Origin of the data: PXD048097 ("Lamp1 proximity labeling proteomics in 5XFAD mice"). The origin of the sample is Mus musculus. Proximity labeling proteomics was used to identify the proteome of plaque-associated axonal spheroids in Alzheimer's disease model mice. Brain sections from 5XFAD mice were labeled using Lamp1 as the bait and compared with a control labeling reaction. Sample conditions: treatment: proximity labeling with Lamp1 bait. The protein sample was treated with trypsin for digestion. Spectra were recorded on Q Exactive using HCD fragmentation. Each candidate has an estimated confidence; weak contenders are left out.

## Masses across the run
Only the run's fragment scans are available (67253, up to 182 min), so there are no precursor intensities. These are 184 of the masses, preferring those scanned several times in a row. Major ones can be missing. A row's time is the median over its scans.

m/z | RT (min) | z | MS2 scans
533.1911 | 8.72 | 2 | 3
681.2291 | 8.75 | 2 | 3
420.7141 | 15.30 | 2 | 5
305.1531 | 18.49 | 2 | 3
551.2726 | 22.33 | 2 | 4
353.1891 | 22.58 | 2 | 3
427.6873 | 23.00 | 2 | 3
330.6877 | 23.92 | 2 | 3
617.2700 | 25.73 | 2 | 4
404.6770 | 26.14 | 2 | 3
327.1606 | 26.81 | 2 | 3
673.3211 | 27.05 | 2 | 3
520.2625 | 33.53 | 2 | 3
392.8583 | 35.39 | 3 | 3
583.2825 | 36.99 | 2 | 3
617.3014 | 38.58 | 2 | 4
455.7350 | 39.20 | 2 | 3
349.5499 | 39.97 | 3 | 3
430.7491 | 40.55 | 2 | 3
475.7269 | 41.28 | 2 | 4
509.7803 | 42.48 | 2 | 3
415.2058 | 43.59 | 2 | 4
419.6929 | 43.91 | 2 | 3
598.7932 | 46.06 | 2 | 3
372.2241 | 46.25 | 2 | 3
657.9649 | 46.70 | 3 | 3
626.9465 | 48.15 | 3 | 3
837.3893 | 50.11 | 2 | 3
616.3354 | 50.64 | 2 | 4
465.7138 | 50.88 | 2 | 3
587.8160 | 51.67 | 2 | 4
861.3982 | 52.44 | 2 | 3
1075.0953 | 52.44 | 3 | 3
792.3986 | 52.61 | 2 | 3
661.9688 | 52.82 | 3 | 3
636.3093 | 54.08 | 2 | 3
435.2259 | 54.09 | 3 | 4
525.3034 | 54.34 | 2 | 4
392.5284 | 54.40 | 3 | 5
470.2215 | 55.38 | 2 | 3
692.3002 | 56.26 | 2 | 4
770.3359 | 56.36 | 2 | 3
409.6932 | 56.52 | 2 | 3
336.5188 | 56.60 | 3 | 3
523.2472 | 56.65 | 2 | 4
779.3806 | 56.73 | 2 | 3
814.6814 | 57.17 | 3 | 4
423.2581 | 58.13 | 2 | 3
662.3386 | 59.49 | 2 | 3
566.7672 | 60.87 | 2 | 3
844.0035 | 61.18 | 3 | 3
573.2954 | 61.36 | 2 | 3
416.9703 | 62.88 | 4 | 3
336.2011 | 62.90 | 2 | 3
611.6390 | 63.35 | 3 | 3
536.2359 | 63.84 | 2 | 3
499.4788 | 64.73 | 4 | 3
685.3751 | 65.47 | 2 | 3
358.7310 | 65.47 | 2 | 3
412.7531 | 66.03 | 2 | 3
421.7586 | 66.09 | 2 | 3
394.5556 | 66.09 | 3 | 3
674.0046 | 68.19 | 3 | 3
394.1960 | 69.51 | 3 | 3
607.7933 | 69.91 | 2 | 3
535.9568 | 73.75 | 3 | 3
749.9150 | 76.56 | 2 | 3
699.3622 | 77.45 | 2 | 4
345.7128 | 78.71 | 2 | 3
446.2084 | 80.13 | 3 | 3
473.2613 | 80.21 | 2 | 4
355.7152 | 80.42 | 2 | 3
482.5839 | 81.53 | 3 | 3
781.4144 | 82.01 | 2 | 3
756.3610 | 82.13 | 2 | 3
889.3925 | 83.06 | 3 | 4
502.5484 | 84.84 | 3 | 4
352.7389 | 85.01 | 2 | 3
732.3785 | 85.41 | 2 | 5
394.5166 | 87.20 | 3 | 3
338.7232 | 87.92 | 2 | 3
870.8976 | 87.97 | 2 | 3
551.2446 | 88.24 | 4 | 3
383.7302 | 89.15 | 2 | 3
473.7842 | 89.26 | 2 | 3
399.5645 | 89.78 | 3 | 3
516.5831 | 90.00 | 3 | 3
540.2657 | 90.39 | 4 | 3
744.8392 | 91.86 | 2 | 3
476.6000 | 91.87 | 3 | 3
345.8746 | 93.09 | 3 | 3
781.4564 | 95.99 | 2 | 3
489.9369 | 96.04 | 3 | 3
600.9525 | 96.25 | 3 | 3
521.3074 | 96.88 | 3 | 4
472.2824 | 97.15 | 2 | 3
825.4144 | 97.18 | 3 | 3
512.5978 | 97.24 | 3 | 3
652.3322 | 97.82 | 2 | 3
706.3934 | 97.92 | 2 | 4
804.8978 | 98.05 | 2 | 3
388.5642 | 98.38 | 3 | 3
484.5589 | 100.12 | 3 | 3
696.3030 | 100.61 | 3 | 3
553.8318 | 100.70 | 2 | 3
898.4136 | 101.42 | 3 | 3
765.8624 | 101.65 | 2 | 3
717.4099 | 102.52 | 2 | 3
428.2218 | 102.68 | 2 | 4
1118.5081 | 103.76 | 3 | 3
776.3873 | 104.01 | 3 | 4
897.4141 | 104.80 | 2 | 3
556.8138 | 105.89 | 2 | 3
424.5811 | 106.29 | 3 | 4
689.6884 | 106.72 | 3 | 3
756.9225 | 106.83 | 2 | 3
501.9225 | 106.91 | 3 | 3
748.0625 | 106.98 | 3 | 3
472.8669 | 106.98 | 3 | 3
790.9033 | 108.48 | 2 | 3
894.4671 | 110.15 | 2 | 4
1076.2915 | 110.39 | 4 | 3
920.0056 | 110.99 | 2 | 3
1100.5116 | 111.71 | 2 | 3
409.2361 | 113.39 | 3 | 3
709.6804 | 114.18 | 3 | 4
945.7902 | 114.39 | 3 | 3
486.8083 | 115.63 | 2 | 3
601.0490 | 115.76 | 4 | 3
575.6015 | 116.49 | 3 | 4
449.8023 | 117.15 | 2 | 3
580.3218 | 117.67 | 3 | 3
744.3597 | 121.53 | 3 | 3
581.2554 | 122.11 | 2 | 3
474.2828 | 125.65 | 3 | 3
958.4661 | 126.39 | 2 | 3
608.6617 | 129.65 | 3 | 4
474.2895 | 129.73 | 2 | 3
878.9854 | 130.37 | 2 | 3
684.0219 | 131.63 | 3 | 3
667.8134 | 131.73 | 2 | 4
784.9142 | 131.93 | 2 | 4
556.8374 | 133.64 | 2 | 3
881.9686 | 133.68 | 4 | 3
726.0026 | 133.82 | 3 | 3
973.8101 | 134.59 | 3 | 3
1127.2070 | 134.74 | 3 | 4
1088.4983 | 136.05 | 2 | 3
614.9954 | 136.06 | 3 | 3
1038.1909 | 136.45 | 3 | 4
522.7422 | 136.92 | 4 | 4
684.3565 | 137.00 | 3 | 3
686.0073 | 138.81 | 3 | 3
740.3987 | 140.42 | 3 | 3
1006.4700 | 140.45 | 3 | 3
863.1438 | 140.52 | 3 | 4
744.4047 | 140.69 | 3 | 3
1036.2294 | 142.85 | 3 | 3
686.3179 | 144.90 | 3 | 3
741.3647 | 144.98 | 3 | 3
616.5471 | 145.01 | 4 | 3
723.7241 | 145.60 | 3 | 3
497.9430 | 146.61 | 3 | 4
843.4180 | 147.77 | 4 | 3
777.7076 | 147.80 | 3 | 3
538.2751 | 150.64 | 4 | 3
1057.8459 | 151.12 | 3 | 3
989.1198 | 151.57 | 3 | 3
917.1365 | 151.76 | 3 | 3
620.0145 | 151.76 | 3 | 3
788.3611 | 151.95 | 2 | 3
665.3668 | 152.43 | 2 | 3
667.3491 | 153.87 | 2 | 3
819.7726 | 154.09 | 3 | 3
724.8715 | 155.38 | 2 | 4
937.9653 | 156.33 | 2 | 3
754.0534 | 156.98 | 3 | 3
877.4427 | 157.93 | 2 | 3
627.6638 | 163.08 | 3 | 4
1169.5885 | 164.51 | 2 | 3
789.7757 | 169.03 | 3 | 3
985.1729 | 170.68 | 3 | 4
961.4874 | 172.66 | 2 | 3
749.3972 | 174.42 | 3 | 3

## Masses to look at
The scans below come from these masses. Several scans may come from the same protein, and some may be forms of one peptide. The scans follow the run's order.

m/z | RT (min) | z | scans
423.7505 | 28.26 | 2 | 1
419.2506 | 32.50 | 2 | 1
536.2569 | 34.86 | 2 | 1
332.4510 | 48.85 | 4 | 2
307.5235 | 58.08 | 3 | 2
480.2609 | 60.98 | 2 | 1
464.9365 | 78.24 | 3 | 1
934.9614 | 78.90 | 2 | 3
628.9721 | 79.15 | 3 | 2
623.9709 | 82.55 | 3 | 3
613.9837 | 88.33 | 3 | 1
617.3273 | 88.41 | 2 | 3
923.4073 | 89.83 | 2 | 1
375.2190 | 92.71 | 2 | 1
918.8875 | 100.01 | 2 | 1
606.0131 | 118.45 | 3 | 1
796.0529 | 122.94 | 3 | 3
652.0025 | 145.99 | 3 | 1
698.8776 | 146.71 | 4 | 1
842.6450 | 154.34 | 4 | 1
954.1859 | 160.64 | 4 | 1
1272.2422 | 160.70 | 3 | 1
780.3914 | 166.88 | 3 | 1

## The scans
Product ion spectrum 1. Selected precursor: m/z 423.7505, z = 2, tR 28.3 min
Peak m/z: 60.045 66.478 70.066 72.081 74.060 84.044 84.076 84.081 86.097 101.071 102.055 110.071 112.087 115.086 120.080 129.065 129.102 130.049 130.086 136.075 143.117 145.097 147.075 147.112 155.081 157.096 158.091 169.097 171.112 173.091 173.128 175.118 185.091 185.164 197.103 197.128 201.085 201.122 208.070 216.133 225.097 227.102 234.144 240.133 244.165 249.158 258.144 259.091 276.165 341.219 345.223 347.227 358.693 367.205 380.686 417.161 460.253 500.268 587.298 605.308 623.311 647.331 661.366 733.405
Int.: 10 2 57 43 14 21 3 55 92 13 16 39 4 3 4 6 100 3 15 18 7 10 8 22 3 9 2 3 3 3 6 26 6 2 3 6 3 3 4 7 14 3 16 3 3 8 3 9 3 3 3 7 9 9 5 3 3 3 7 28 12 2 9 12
Peak assignments: 147.112 y1; 234.144 y2; 347.227 y3; 605.308 y5; 733.405 y6; 367.205 y6^2; 500.268 b4; 129.102 y1-H2O; 130.086 y1-NH3; 216.133 y2-H2O; 587.298 y5-H2O; 358.693 y6-NH3^2; 60.045 immonium S; 84.044 immonium E-H2O; 84.081 immonium K-NH3; 86.097 immonium L/I; 102.055 immonium E
Putative peptide: LKEEISK
Conf.: 80%

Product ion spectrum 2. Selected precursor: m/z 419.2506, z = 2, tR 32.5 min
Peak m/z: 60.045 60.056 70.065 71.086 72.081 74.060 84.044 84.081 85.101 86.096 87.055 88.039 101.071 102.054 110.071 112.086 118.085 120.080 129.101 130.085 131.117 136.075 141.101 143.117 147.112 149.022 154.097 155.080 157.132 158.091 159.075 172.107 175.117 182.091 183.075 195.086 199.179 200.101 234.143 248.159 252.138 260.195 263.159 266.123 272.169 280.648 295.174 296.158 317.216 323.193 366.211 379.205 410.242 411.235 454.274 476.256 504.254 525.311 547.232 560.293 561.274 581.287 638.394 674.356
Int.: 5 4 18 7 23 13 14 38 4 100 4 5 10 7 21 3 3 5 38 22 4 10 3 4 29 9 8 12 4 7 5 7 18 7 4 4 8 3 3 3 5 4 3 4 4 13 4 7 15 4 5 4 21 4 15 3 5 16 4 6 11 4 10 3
Peak assignments: 147.112 y1; 260.195 y2; 317.216 y3; 454.274 y4; 525.311 y5; 263.159 y5^2; 638.394 y6; 200.101 b2; 129.101 y1-H2O; 130.085 y1-NH3; 182.091 b2-H2O; 183.075 b2-NH3; 295.174 b3-H2O; 296.158 b3-NH3; 366.211 b4-H2O; 504.254 b5-NH3; 252.138 b5-H2O^2; 560.293 b6-H2O; 561.274 b6-NH3; 280.648 b6-H2O^2; 674.356 b7-NH3; 101.071 a1; 172.107 a2; 410.242 precursor-H2O^2; 195.086 internal HG; 266.123 internal AHG; 379.205 internal LAHG; 84.044 immonium Q-NH3; 84.081 immonium K-NH3; 86.096 immonium L/I; 110.071 immonium H
Putative peptide: QALAHGLK
Conf.: 99%
Protein: Aconitate hydratase, mitochondrial (Aco2, Q99KI0)

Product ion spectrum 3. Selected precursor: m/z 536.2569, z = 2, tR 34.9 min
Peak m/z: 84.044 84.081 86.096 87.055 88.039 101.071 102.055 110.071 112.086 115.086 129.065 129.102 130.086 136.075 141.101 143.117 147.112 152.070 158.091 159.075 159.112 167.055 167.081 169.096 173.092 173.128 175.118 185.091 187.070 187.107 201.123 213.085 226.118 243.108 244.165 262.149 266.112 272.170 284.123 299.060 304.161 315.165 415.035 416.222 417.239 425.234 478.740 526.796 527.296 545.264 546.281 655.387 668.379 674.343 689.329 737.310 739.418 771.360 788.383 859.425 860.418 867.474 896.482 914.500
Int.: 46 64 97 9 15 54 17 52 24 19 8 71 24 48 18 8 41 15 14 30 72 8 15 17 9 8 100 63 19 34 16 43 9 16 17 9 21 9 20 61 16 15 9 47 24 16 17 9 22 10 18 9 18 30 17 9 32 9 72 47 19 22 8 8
Peak assignments: 175.118 y1; 304.161 y2; 417.239 y3; 546.281 y4; 674.343 y5; 788.383 y6; 859.425 y7; 478.740 y8^2; 213.085 b2; 284.123 b3; 158.091 y1-NH3; 771.360 y6-NH3; 266.112 b3-H2O; 88.039 a1; 185.091 a2; 84.044 immonium E-H2O; 86.096 immonium L/I; 87.055 immonium N; 101.071 immonium Q; 102.055 immonium E; 112.086 immonium R-NH3
Putative peptide: DPANQEIER
Conf.: 99%
Protein: Aconitate hydratase, mitochondrial (Aco2, Q99KI0)

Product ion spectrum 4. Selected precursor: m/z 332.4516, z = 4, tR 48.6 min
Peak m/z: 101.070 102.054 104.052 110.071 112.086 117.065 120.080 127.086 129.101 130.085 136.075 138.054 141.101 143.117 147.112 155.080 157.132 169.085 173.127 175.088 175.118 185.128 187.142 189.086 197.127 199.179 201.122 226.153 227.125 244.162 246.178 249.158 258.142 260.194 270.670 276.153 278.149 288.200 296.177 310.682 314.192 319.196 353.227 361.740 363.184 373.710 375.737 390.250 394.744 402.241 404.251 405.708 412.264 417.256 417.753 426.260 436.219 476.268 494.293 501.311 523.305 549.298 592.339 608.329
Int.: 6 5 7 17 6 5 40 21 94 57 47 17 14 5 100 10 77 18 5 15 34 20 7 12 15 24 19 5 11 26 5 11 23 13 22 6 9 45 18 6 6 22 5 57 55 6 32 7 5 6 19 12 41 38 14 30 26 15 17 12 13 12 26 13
Peak assignments: 147.112 y1; 276.153 y2; 363.184 y3; 476.268 y4; 270.670 b4^2; 319.196 b5^2; 375.737 b6^2; 426.260 b7^2; 129.101 y1-H2O; 130.085 y1-NH3; 258.142 y2-H2O; 127.086 b2-NH3^2; 523.305 b4-NH3; 310.682 b5-NH3^2; 417.256 b7-H2O^2; 102.054 immonium E; 112.086 immonium R-NH3
Putative peptide: RLNRPLTLSEK
Conf.: 99%
Protein: Aconitate hydratase, mitochondrial (Aco2, Q99KI0)

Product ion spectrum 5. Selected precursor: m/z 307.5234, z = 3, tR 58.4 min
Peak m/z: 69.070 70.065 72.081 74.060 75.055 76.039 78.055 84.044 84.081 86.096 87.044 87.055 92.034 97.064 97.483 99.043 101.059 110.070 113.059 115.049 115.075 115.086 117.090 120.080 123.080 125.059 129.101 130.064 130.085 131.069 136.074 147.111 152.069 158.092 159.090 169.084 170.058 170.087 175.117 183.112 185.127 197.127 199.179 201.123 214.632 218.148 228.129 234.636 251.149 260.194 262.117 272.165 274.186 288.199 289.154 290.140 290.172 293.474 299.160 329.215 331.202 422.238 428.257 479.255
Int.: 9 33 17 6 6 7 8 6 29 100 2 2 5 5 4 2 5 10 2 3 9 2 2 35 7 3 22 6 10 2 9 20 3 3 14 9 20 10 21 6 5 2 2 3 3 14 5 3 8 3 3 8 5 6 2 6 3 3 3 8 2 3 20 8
Peak assignments: 147.111 y1; 74.060 y1^2; 218.148 y2; 183.112 y3^2; 422.238 y4; 479.255 y5; 329.215 b3; 129.101 y1-H2O; 130.085 y1-NH3; 201.123 y2-NH3; 262.117 internal GGF; 72.081 immonium V; 84.081 immonium K-NH3; 86.096 immonium L/I; 120.080 immonium F
Putative peptide: KVTIGGFAK
Conf.: 99%
Protein: Tripartite motif-containing protein 46 (Trim46, Q7TNM2)

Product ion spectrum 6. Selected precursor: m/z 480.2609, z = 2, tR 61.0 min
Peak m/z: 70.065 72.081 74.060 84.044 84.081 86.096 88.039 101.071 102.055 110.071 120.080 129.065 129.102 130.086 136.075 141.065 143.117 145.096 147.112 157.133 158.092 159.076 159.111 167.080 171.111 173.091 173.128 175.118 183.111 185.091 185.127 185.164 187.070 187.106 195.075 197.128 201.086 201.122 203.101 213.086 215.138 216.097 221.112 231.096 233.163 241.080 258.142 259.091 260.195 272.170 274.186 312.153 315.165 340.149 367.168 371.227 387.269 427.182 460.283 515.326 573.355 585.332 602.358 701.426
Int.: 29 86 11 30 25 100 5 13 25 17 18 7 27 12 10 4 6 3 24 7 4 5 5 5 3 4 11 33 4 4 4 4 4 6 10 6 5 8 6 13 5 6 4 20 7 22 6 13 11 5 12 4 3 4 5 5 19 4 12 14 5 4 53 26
Peak assignments: 175.118 y1; 274.186 y2; 387.269 y3; 515.326 y4; 602.358 y5; 701.426 y6; 259.091 b2; 158.092 y1-NH3; 585.332 y5-NH3; 241.080 b2-H2O; 340.149 b3-H2O; 427.182 b4-H2O; 102.055 a1; 231.096 a2; 159.111 internal VS-CO; 187.106 internal VS; 216.097 internal SQ; 315.165 internal VSQ; 72.081 immonium V; 84.044 immonium E-H2O; 86.096 immonium L/I; 101.071 immonium Q
Putative peptide: EEVSQLVR
Conf.: 99%
Protein: Tripartite motif-containing protein 46 (Trim46, Q7TNM2)

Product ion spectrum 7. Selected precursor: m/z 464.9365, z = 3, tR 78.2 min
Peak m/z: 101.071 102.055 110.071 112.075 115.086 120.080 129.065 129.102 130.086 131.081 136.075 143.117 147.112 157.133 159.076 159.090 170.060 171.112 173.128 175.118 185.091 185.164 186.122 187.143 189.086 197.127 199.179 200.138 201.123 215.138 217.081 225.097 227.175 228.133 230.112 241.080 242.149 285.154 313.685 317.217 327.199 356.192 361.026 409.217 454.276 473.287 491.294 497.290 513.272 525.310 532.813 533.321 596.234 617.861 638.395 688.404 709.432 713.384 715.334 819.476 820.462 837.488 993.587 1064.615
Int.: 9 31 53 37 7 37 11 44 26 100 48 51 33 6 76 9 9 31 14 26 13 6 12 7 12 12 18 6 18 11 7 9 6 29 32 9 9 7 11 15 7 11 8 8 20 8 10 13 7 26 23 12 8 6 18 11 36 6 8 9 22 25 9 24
Relative to scan 2, this peptide measures about 555.30 Da heavier. Recurring here: that scan's y1, y3, y4, y5 and y6.
Peak assignments: 147.112 y1; 317.217 y3; 454.276 y4; 525.310 y5; 638.395 y6; 709.432 y7; 837.488 y8; 993.587 y9; 497.290 y9^2; 1064.615 y10; 532.813 y10^2; 617.861 y12^2; 159.076 b2; 230.112 b3; 129.102 y1-H2O; 130.086 y1-NH3; 820.462 y8-NH3; 131.081 a2; 143.117 internal AV-CO; 171.112 internal AV; 200.138 internal AK(fo)-CO; 228.133 internal AK(fo); 242.149 internal AAV; 285.154 internal K(fo)Q; 327.199 internal VAK(fo); 356.192 internal AK(fo)Q; 101.071 immonium Q; 110.071 immonium H
Putative peptide: SAAVAK(fo)QALAHGLK
Conf.: 90%
Protein: Aconitate hydratase, mitochondrial (Aco2, Q99KI0)

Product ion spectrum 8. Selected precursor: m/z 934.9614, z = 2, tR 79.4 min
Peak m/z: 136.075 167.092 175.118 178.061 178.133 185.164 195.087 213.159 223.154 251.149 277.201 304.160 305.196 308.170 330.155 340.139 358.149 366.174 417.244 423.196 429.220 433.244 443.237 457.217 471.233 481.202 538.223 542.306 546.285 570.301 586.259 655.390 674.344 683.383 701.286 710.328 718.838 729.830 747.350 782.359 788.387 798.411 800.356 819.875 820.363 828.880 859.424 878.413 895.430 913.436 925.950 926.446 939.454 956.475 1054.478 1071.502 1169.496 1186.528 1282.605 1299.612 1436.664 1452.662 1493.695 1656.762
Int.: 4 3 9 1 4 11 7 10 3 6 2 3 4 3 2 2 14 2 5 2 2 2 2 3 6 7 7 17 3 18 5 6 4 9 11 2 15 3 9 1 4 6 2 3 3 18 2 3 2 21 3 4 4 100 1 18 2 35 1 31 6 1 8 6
Against scan 3, this peptide measures about 797.41 Da heavier. The peaks in common include that scan's y1, y2, y3, y4, y5, y6 and y7.
Peak assignments: 175.118 y1; 304.160 y2; 417.244 y3; 546.285 y4; 674.344 y5; 788.387 y6; 859.424 y7; 956.475 y8; 1071.502 y9; 1186.528 y10; 1299.612 y11; 1436.664 y12; 718.838 y12^2; 1493.695 y13; 747.350 y13^2; 1656.762 y14; 828.880 y14^2; 878.413 y15^2; 213.159 b2; 433.244 b4; 570.301 b5; 683.383 b6; 798.411 b7; 913.436 b8; 457.217 b8^2; 1452.662 b13; 939.454 y8-NH3; 1054.478 y9-NH3; 1169.496 y10-NH3; 710.328 y12-NH3^2; 819.875 y14-H2O^2; 820.363 y14-NH3^2; 895.430 b8-H2O; 185.164 a2; 542.306 a5; 655.390 a6; 925.950 precursor-H2O^2; 926.446 precursor-NH3^2; 167.092 internal GH-CO; 195.087 internal GH; 223.154 internal HL-CO; 251.149 internal HL; 308.170 internal GHL; 358.149 internal YGH; 366.174 internal HLD; 423.196 internal GHLD; 471.233 internal YGHL; 481.202 internal HLDD; 136.075 immonium Y
Putative peptide: IVYGHLDDPANQEIER
Conf.: 99%
Protein: Aconitate hydratase, mitochondrial (Aco2, Q99KI0)

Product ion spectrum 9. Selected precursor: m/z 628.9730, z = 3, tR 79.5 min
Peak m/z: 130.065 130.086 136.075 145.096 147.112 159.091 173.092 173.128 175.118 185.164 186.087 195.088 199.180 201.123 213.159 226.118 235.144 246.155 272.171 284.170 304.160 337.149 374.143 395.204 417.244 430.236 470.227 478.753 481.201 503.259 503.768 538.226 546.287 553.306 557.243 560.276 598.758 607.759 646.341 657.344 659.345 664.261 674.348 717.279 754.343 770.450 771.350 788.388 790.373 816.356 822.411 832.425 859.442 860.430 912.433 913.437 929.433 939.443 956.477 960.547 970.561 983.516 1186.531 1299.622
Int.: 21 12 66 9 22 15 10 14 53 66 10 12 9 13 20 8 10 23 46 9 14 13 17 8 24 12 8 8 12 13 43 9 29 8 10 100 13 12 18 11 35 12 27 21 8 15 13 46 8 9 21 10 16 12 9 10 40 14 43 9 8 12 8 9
Compared with scan 8, this peptide measures about 15.99 Da heavier. The peaks in common include scan 8's y2, y3, y4, y5, y6, y8, y10 and y11. Shifted by that mass: that scan's b8 to 929.433.
Peak assignments: 175.118 y1; 304.160 y2; 417.244 y3; 546.287 y4; 674.348 y5; 788.388 y6; 956.477 y8; 1186.531 y10; 1299.622 y11; 213.159 b2; 929.433 b8; 939.443 y8-NH3; 470.227 y8-NH3^2; 185.164 a2; 374.143 internal YGH(ox); 136.075 immonium Y
Putative peptide: IVYGH(ox)LDDPANQEIER
Conf.: 70%
Protein: Aconitate hydratase, mitochondrial (Aco2, Q99KI0), if the peptide is right

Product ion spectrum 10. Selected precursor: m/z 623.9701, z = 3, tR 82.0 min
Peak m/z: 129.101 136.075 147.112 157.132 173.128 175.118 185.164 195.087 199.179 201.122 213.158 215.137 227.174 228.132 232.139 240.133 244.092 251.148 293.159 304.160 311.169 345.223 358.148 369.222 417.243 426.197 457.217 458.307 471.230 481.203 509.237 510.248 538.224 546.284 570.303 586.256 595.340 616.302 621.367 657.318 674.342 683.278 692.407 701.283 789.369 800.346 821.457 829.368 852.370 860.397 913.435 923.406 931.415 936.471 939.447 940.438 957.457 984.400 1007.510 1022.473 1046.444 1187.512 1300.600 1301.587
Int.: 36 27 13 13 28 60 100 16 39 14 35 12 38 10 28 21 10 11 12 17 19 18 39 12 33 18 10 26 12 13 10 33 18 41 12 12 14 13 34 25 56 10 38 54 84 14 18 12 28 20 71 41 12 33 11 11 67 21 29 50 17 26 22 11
Relative to scan 8, this peptide measures about 0.98 Da heavier. Shared peaks include scan 8's b5, b8, b8^2, y1, y2, y3, y4 and y5. Shifted by that mass: that scan's y6 to 789.369, y7 to 860.397, y8 to 957.457, y10 to 1187.512, y11 to 1300.600.
Peak assignments: 175.118 y1; 304.160 y2; 417.243 y3; 546.284 y4; 674.342 y5; 789.369 y6; 860.397 y7; 957.457 y8; 1187.512 y10; 1300.600 y11; 829.368 y14^2; 213.158 b2; 570.303 b5; 913.435 b8; 457.217 b8^2; 657.318 y5-NH3; 939.447 y8-H2O; 940.438 y8-NH3; 185.164 a2; 195.087 internal GH; 244.092 internal N(deam)Q; 251.148 internal HL; 358.148 internal YGH; 471.230 internal YGHL; 481.203 internal HLDD; 136.075 immonium Y
Putative peptide: IVYGHLDDPAN(deam)QEIER
Conf.: 98%
Protein: Aconitate hydratase, mitochondrial (Aco2, Q99KI0)

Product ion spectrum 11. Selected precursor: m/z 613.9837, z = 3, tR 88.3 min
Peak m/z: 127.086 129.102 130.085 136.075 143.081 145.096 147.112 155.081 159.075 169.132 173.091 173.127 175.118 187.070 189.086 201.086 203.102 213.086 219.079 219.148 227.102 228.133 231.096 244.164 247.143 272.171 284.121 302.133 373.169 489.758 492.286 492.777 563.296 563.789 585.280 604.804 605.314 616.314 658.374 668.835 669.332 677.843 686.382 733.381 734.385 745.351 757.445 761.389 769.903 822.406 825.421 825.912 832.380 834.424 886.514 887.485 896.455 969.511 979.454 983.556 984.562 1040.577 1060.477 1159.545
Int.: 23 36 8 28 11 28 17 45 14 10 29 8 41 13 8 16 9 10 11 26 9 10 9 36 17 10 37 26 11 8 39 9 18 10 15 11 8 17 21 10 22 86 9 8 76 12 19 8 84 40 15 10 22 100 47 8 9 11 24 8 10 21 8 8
Peak assignments: 175.118 y1; 822.406 y8; 489.758 y9^2; 563.296 y10^2; 677.843 y12^2; 734.385 y13^2; 769.903 y14^2; 834.424 y15^2; 173.091 b2; 302.133 b3; 373.169 b4; 604.804 y11-H2O^2; 668.835 y12-H2O^2; 669.332 y12-NH3^2; 761.389 y14-NH3^2; 825.421 y15-H2O^2; 825.912 y15-NH3^2; 155.081 b2-H2O; 284.121 b3-H2O; 145.096 a2; 143.081 internal AA; 159.075 internal AS; 201.086 internal EA; 203.102 internal TE-CO; 213.086 internal TE-H2O; 231.096 internal TE
Putative peptide: ATEALQTFRPAASSSFR
Conf.: 99%
Protein: Tripartite motif-containing protein 46 (Trim46, Q7TNM2)

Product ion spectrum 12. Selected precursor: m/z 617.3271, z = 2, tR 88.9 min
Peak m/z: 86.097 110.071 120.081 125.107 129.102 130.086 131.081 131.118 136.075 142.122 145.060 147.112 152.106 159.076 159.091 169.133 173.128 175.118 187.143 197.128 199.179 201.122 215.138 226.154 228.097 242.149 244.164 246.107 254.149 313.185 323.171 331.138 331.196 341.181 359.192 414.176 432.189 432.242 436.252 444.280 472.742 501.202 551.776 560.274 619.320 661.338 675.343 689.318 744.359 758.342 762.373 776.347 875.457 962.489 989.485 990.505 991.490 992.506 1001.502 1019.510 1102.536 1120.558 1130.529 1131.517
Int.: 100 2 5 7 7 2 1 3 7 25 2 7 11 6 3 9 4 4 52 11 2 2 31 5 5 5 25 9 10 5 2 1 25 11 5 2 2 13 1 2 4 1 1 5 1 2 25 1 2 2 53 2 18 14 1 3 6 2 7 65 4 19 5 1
Peak assignments: 147.112 y1; 244.164 y2; 331.196 y3; 432.242 y4; 675.343 y6; 762.373 y7; 875.457 y8; 962.489 y9; 1019.510 y10; 1120.558 y11; 215.138 b2; 359.192 b4; 129.102 y1-H2O; 130.086 y1-NH3; 226.154 y2-H2O; 313.185 y3-H2O; 744.359 y7-H2O; 472.742 y9-H2O^2; 1001.502 y10-H2O; 551.776 y11-H2O^2; 197.128 b2-H2O; 254.149 b3-H2O; 341.181 b4-H2O; 187.143 a2; 131.081 internal TG-CO; 145.060 internal GS; 159.076 internal TG; 173.128 internal SL-CO; 201.122 internal SL; 228.097 internal TGS-H2O; 246.107 internal TGS; 331.138 internal SGW; 432.189 internal SGWT; 86.097 immonium L/I; 159.091 immonium W
Putative peptide: LTGSLSGWTSPK
Conf.: 99%
Protein: Aconitate hydratase, mitochondrial (Aco2, Q99KI0)

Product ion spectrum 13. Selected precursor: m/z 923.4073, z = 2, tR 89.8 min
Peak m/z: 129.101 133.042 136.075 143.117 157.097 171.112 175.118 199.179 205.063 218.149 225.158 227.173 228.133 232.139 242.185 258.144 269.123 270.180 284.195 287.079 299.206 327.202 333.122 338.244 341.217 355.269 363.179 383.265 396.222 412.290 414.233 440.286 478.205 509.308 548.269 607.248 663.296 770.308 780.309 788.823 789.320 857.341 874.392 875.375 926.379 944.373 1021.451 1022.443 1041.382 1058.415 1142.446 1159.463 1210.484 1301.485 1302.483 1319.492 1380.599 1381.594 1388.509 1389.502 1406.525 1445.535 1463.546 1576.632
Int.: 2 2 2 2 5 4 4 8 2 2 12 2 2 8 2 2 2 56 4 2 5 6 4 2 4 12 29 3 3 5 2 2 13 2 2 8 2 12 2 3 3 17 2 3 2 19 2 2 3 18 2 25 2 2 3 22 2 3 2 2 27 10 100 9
Peak assignments: 175.118 y1; 232.139 y2; 363.179 y3; 478.205 y4; 607.248 y5; 770.308 y6; 857.341 y7; 944.373 y8; 1058.415 y9; 1159.463 y10; 1319.492 y11; 1406.525 y12; 1463.546 y13; 1576.632 y14; 788.823 y14^2; 157.097 b2; 270.180 b3; 383.265 b4; 440.286 b5; 1041.382 y9-NH3; 1142.446 y10-NH3; 1301.485 y11-H2O; 1388.509 y12-H2O; 1389.502 y12-NH3; 1445.535 y13-H2O; 780.309 y14-NH3^2; 509.308 b6-H2O; 129.101 a2; 242.185 a3; 355.269 a4; 412.290 a5; 143.117 internal GL-CO; 171.112 internal GL; 199.179 internal LI-CO; 227.173 internal LI; 258.144 internal IGS; 284.195 internal GLI; 341.217 internal GLIG; 133.042 immonium C(cam); 136.075 immonium Y; 789.320 y14^2 iso1
Putative peptide: VGLIGSC(cam)TNSSYEDMGR
Conf.: 99%
Protein: Aconitate hydratase, mitochondrial (Aco2, Q99KI0)

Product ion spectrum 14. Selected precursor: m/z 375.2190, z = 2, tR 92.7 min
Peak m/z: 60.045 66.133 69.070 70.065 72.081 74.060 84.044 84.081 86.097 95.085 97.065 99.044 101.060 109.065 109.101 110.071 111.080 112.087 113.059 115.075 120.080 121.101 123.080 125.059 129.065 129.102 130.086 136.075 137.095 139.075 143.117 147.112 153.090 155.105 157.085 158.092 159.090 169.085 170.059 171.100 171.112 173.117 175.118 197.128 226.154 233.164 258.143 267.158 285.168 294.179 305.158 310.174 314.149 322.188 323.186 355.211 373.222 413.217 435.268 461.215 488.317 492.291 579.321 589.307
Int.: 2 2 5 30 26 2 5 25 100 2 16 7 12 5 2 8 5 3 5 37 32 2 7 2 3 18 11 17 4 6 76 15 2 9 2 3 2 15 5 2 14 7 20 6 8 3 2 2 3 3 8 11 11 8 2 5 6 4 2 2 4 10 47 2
Peak assignments: 175.118 y1; 322.188 y2; 435.268 y3; 492.291 y4; 579.321 y5; 171.112 b2; 258.143 b3; 158.092 y1-NH3; 305.158 y2-NH3; 143.117 a2; 60.045 immonium S; 86.097 immonium L/I; 112.087 immonium R-NH3; 120.080 immonium F
Putative peptide: GLSGLFR
Conf.: 95%
Protein: Tripartite motif-containing protein 46 (Trim46, Q7TNM2)

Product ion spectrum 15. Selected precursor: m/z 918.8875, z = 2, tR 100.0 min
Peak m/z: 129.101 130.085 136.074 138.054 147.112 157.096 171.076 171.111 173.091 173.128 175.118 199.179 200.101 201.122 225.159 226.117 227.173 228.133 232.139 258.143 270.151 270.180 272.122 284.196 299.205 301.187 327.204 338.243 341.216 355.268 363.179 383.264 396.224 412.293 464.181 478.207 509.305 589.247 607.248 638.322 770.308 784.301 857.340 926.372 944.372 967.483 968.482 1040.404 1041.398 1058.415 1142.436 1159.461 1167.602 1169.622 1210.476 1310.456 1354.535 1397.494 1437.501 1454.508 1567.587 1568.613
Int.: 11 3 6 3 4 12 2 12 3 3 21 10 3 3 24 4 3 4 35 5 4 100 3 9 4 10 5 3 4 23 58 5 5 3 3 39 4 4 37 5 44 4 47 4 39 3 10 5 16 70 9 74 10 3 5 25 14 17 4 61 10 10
Relative to scan 13, the neutral mass is about 9.04 Da lighter. The peaks in common include that scan's y3, y4, y5, y6, y7, y8, y9 and y10. Shifted by that mass, divided by the ion's charge: scan 13's y11 to 1310.456, y12 to 1397.494, y13 to 1454.508, y14 to 1567.587, y14^2 to 784.301.
Peak assignments: 175.118 y1; 232.139 y2; 363.179 y3; 478.207 y4; 607.248 y5; 770.308 y6; 857.340 y7; 944.372 y8; 1058.415 y9; 1159.461 y10; 1310.456 y11; 1397.494 y12; 1454.508 y13; 1567.587 y14; 784.301 y14^2; 157.096 b2; 270.180 b3; 383.264 b4; 464.181 y8-NH3^2; 1040.404 y9-H2O; 1041.398 y9-NH3; 1142.436 y10-NH3; 509.305 b6-H2O; 129.101 a2; 355.268 a4; 171.111 internal GL; 199.179 internal LI-CO; 227.173 internal LI; 258.143 internal IGS; 284.196 internal GLI; 341.216 internal GLIG; 136.074 immonium Y
Putative peptide: VGLIGSC(triox)TNSSYEDMGR
Conf.: 90%
Protein: Aconitate hydratase, mitochondrial (Aco2, Q99KI0)

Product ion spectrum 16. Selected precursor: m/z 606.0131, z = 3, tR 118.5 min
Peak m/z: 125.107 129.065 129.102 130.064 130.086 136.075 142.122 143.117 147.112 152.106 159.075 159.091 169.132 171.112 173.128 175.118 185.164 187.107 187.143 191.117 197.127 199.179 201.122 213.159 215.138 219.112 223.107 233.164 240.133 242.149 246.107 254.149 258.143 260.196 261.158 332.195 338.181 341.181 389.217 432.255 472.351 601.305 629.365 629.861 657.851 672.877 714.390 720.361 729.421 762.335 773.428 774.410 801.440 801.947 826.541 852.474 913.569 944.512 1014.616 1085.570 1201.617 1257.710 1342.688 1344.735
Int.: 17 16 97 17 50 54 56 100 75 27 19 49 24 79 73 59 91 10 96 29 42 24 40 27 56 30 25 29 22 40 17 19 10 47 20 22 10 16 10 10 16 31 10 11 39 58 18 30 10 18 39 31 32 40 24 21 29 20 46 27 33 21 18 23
Relative to scan 12, the neutral mass is about 582.38 Da heavier. Shared peaks include scan 12's b2 and y1. Moved by the same mass: that scan's y2 to 826.541 (y7 here), y3 to 913.569 (y8 here), y4 to 1014.616 (y9 here), y6 to 1257.710 (y11 here), y7 to 1344.735 (y12 here).
Peak assignments: 147.112 y1; 260.196 y2; 187.143 y3^2; 472.351 y4; 826.541 y7; 913.569 y8; 1014.616 y9; 1257.710 y11; 629.365 y11^2; 1344.735 y12; 672.877 y12^2; 729.421 y13^2; 801.440 y15^2; 215.138 b2; 129.102 y1-H2O; 130.086 y1-NH3; 197.127 b2-H2O; 254.149 b3-H2O; 341.181 b4-H2O; 240.133 internal GSL-H2O; 246.107 internal TGS; 258.143 internal GSL; 159.091 immonium W; 629.861 y11^2 iso1; 801.947 y15^2 iso1
Putative peptide: LTGSLSGWTSPK(me)DVILK
Conf.: 70%
Not ruled out: LTGSLSGWTSPKD(me)VILK - 15%
The fragments leave the site open.
Protein: Aconitate hydratase, mitochondrial (Aco2, Q99KI0)

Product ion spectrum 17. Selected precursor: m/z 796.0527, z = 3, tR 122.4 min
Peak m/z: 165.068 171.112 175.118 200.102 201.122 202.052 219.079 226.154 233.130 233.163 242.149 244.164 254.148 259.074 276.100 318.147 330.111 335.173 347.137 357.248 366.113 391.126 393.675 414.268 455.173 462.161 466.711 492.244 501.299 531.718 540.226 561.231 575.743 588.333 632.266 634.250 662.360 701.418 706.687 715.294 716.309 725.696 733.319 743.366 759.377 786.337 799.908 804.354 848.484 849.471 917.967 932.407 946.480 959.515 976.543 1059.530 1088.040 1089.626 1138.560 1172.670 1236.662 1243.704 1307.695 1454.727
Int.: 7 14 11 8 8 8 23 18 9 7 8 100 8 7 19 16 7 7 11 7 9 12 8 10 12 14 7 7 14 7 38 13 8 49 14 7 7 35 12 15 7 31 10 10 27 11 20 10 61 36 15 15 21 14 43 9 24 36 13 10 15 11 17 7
Peak assignments: 244.164 y2; 357.248 y3; 414.268 y4; 501.299 y5; 588.333 y6; 701.418 y7; 848.484 y8; 976.543 y9; 1089.626 y10; 1454.727 y13; 171.112 b2; 318.147 b3; 561.231 b5; 632.266 b6; 733.319 b7; 804.354 b8; 932.407 b9; 226.154 y2-H2O; 242.149 y5-H2O^2; 959.515 y9-NH3; 254.148 b3-CH4SO; 786.337 b8-H2O; 200.102 internal AQ; 201.122 internal IS; 219.079 internal AM(ox); 276.100 internal M(ox)Q; 347.137 internal AM(ox)Q; 366.113 internal MAM(diox); 391.126 internal M(ox)QD; 462.161 internal AM(ox)QD
Putative peptide: VAM(ox)QDATAQMAM(diox)LQFISSGLPK
Conf.: 70%
Not ruled out: VAM(ox)QDATAQM(diox)AMLQFISSGLPK - 20%
The fragments leave the site open.
Protein: Aconitate hydratase, mitochondrial (Aco2, Q99KI0)

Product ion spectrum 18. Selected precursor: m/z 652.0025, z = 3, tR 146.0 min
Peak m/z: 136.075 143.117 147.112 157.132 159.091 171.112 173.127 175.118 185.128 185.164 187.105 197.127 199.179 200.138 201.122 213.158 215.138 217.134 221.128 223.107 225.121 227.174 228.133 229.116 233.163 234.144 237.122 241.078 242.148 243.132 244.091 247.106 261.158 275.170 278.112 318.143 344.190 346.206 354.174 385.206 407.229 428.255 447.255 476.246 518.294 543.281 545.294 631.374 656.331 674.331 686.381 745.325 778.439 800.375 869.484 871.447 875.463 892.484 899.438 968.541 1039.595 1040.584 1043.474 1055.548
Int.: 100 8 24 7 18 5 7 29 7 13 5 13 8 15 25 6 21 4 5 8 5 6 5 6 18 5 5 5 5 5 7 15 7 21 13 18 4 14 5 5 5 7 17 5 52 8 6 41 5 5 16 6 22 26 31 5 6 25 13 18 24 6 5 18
Peak assignments: 147.112 y1; 275.170 y3; 346.206 y4; 447.255 y5; 518.294 y6; 631.374 y7; 778.439 y8; 892.484 y9; 1055.548 y10; 200.138 b2; 428.255 b4; 543.281 b5; 800.375 b7; 899.438 b8; 201.122 y2-NH3; 875.463 y9-NH3; 871.447 a8; 157.132 internal LA-CO; 185.128 internal LA; 229.116 internal DI; 233.163 internal FL-CO; 244.091 internal N(deam)Q; 261.158 internal FL; 278.112 internal YN; 136.075 immonium Y
Putative peptide: AKDIN(deam)QEVYNFLATAGAK
Conf.: 85%
Not ruled out: AKDINQ(deam)EVYNFLATAGAK - 10%
The fragments leave the site open.
Protein: Aconitate hydratase, mitochondrial (Aco2, Q99KI0)

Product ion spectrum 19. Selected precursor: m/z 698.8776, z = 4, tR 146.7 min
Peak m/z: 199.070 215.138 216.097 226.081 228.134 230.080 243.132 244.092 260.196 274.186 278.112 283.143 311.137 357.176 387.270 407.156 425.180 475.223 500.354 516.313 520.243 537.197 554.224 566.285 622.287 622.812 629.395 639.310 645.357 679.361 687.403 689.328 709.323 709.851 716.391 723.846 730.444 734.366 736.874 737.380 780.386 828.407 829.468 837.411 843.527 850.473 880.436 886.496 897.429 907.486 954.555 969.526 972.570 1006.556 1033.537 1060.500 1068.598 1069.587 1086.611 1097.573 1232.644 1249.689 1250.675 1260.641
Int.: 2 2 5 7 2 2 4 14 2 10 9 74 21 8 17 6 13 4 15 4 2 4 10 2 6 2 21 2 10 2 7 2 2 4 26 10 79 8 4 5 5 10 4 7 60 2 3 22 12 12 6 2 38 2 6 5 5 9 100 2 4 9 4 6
Peak assignments: 260.196 y2; 687.403 y6; 850.473 y7; 907.486 y8; 1006.556 y9; 566.285 b10^2; 622.812 b11^2; 679.361 b12^2; 736.874 b13^2; 837.411 b16^2; 709.851 y14-NH3^2; 828.407 b16-H2O^2; 737.380 b13^2 iso1
Putative peptide: LSAQIHEHQSLLDGSGLVGYAQEVLK
Conf.: 90%
Protein: Tripartite motif-containing protein 46 (Trim46, Q7TNM2)

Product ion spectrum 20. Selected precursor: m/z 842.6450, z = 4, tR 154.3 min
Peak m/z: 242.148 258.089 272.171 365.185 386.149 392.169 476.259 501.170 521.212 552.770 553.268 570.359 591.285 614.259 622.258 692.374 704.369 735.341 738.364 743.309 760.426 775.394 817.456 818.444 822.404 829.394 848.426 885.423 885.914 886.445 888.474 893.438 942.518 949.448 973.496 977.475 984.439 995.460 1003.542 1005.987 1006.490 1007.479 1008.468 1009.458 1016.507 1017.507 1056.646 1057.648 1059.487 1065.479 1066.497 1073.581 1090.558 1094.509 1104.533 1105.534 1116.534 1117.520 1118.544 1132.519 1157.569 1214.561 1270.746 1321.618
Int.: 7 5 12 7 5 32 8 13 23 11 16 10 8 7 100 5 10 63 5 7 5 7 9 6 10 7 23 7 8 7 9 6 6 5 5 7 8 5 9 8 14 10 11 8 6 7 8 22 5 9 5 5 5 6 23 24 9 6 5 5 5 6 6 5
Peak assignments: 392.169 y3; 521.212 y4; 622.258 y5; 735.341 y6; 848.426 y7; 1065.479 y9; 242.148 b3; 984.439 b9; 949.448 b17^2; 1005.987 b18^2; 258.089 internal PC(cam); 386.149 internal PC(cam)Q; 614.259 internal PC(cam)QDL; 1006.490 b18^2 iso1
Putative peptide: AGLPC(cam)QDLEFVQFHPTGIYGAGC(cam)LITEGC(cam)R as its M+1 isotope
Conf.: 80%
Protein: Succinate dehydrogenase [ubiquinone] flavoprotein subunit, mitochondrial (Sdha, Q8K2B3), if the peptide is right

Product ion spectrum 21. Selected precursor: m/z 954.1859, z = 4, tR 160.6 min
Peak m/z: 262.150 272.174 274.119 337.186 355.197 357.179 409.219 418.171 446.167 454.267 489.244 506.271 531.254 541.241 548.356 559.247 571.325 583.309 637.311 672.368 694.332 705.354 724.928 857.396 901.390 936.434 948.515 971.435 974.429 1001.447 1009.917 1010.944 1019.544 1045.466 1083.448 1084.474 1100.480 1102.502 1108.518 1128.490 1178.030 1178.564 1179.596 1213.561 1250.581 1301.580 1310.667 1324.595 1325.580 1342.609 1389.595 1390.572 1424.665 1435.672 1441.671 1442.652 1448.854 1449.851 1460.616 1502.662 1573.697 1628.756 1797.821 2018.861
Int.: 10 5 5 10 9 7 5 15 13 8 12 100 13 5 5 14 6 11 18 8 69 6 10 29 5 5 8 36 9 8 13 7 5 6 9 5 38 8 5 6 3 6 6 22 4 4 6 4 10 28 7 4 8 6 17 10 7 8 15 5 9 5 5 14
Peak assignments: 262.150 y2; 409.219 y3; 506.271 y4; 637.311 y5; 694.332 y6; 857.396 y7; 971.435 y8; 1100.480 y9; 1213.561 y10; 1342.609 y11; 1441.671 y12; 446.167 b4; 559.247 b5; 2018.861 b18; 1009.917 b18^2; 489.244 y4-NH3; 1083.448 y9-NH3; 1324.595 y11-H2O; 1325.580 y11-NH3; 1424.665 y12-NH3; 541.241 b5-H2O; 1128.490 b21-H2O^2; 1178.030 b22-H2O^2; 418.171 a4; 531.254 a5; 355.197 internal PASV; 357.179 internal LEN; 454.267 internal PASVV; 583.309 internal PASVVE
Putative peptide: GSDWLGDQDAIHYMTEQAPASVVELENYGMPFSR
Conf.: 90%
Protein: Succinate dehydrogenase [ubiquinone] flavoprotein subunit, mitochondrial (Sdha, Q8K2B3)

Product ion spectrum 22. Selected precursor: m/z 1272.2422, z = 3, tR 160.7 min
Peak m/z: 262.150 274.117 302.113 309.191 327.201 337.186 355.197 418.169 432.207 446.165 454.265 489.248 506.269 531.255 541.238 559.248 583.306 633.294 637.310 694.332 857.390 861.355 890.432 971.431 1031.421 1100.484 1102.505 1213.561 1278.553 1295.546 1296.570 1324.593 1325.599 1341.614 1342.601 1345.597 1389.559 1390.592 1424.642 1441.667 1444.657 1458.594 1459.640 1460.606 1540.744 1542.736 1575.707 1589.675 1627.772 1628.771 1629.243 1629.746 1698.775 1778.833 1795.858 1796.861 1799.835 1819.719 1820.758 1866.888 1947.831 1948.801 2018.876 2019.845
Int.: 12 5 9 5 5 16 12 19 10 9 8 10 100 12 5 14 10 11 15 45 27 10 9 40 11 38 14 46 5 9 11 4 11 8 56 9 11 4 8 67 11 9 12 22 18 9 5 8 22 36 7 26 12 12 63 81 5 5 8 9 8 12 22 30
Peak assignments: 262.150 y2; 506.269 y4; 637.310 y5; 694.332 y6; 857.390 y7; 971.431 y8; 1100.484 y9; 1213.561 y10; 1342.601 y11; 1441.667 y12; 1540.744 y13; 1627.772 y14; 1795.858 y16; 1866.888 y17; 446.165 b4; 559.248 b5; 1295.546 b12; 1589.675 b14; 1947.831 b17; 489.248 y4-NH3; 1324.593 y11-H2O; 1424.642 y12-NH3; 1778.833 y16-NH3; 541.238 b5-H2O; 418.169 a4; 531.255 a5; 274.117 internal DW-CO; 302.113 internal DW; 355.197 internal PASV; 454.265 internal PASVV; 583.306 internal PASVVE; 1325.599 y11-H2O iso1; 1628.771 y14 iso1; 1796.861 y16 iso1
Putative peptide: GSDWLGDQDAIHYMTEQAPASVVELENYGMPFSR as its M+1 isotope
Conf.: 75%
Not ruled out: GSDWLGDQDAIHYMTEQ(deam)APASVVELENYGMPFSR - 10%
Protein: Succinate dehydrogenase [ubiquinone] flavoprotein subunit, mitochondrial (Sdha, Q8K2B3)

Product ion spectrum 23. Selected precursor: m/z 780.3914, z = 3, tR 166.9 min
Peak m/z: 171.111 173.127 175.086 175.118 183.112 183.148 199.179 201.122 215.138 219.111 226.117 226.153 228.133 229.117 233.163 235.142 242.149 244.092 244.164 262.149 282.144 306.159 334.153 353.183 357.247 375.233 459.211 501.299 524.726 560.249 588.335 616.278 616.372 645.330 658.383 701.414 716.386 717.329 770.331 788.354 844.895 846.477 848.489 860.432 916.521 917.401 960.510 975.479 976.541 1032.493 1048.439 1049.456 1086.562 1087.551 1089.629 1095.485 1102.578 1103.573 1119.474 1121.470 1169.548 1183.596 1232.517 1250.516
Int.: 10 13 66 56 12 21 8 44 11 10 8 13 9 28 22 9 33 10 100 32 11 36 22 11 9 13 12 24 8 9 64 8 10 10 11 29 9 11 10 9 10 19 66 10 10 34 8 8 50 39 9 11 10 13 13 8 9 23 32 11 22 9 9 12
Peak assignments: 244.164 y2; 357.247 y3; 501.299 y5; 588.335 y6; 701.414 y7; 848.489 y8; 976.541 y9; 1089.629 y10; 171.111 b2; 616.278 b6; 717.329 b7; 788.354 b8; 917.401 b9; 1048.439 b10; 1119.474 b11; 1250.516 b12; 226.153 y2-H2O; 242.149 y5-H2O^2; 1232.517 b12-H2O; 173.127 internal IS-CO; 183.112 internal IS-H2O; 201.122 internal IS; 244.092 internal QD
Putative peptide: VAMQDATAQ(deam)MAMLQFISSGLPK
Conf.: 95%
Protein: Aconitate hydratase, mitochondrial (Aco2, Q99KI0)

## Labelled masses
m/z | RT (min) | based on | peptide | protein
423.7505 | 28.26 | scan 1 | LKEEISK (uncertain) | -
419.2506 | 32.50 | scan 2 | QALAHGLK | Aco2
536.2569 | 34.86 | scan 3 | DPANQEIER | Aco2
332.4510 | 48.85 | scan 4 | RLNRPLTLSEK | Aco2
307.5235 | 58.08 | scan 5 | KVTIGGFAK | Trim46
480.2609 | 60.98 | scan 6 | EEVSQLVR | Trim46
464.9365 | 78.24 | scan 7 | SAAVAK(fo)QALAHGLK | Aco2
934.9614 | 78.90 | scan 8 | IVYGHLDDPANQEIER | Aco2
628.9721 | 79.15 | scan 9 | IVYGH(ox)LDDPANQEIER (uncertain) | Aco2, if the peptide is right
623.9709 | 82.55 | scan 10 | IVYGHLDDPAN(deam)QEIER | Aco2
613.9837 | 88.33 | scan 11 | ATEALQTFRPAASSSFR | Trim46
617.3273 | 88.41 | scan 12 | LTGSLSGWTSPK | Aco2
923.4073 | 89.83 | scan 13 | VGLIGSC(cam)TNSSYEDMGR | Aco2
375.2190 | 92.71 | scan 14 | GLSGLFR | Trim46
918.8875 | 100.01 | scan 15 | VGLIGSC(triox)TNSSYEDMGR | Aco2
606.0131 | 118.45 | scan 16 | LTGSLSGWTSPK(me)DVILK (site uncertain) | Aco2
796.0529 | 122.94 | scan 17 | VAM(ox)QDATAQMAM(diox)LQFISSGLPK (site uncertain) | Aco2
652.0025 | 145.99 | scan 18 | AKDIN(deam)QEVYNFLATAGAK (site uncertain) | Aco2
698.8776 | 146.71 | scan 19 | LSAQIHEHQSLLDGSGLVGYAQEVLK | Trim46
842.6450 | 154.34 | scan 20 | AGLPC(cam)QDLEFVQFHPTGIYGAGC(cam)LITEGC(cam)R as its M+1 isotope (uncertain) | Sdha, if the peptide is right
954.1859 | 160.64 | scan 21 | GSDWLGDQDAIHYMTEQAPASVVELENYGMPFSR | Sdha
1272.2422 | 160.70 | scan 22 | GSDWLGDQDAIHYMTEQAPASVVELENYGMPFSR as its M+1 isotope (modification uncertain) | Sdha
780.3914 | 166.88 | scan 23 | VAMQDATAQ(deam)MAMLQFISSGLPK | Aco2

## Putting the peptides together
- Scans 2, 3, 4, 7, 8, 10, 12, 13, 15, 16, 17, 18 and 23: 10 peptides of Aconitate hydratase, mitochondrial (Aco2, Q99KI0). These scans cover residues 58-84, 96-117, 143-160, 234-250 and 379-409 of its 780 residues. Scan 9 may belong here too.
- Scans 5, 6, 11, 14 and 19: 5 peptides of Tripartite motif-containing protein 46 (Trim46, Q7TNM2). These scans cover residues 143-149, 311-318, 346-371, 392-408 and 749-757 of its 759 residues.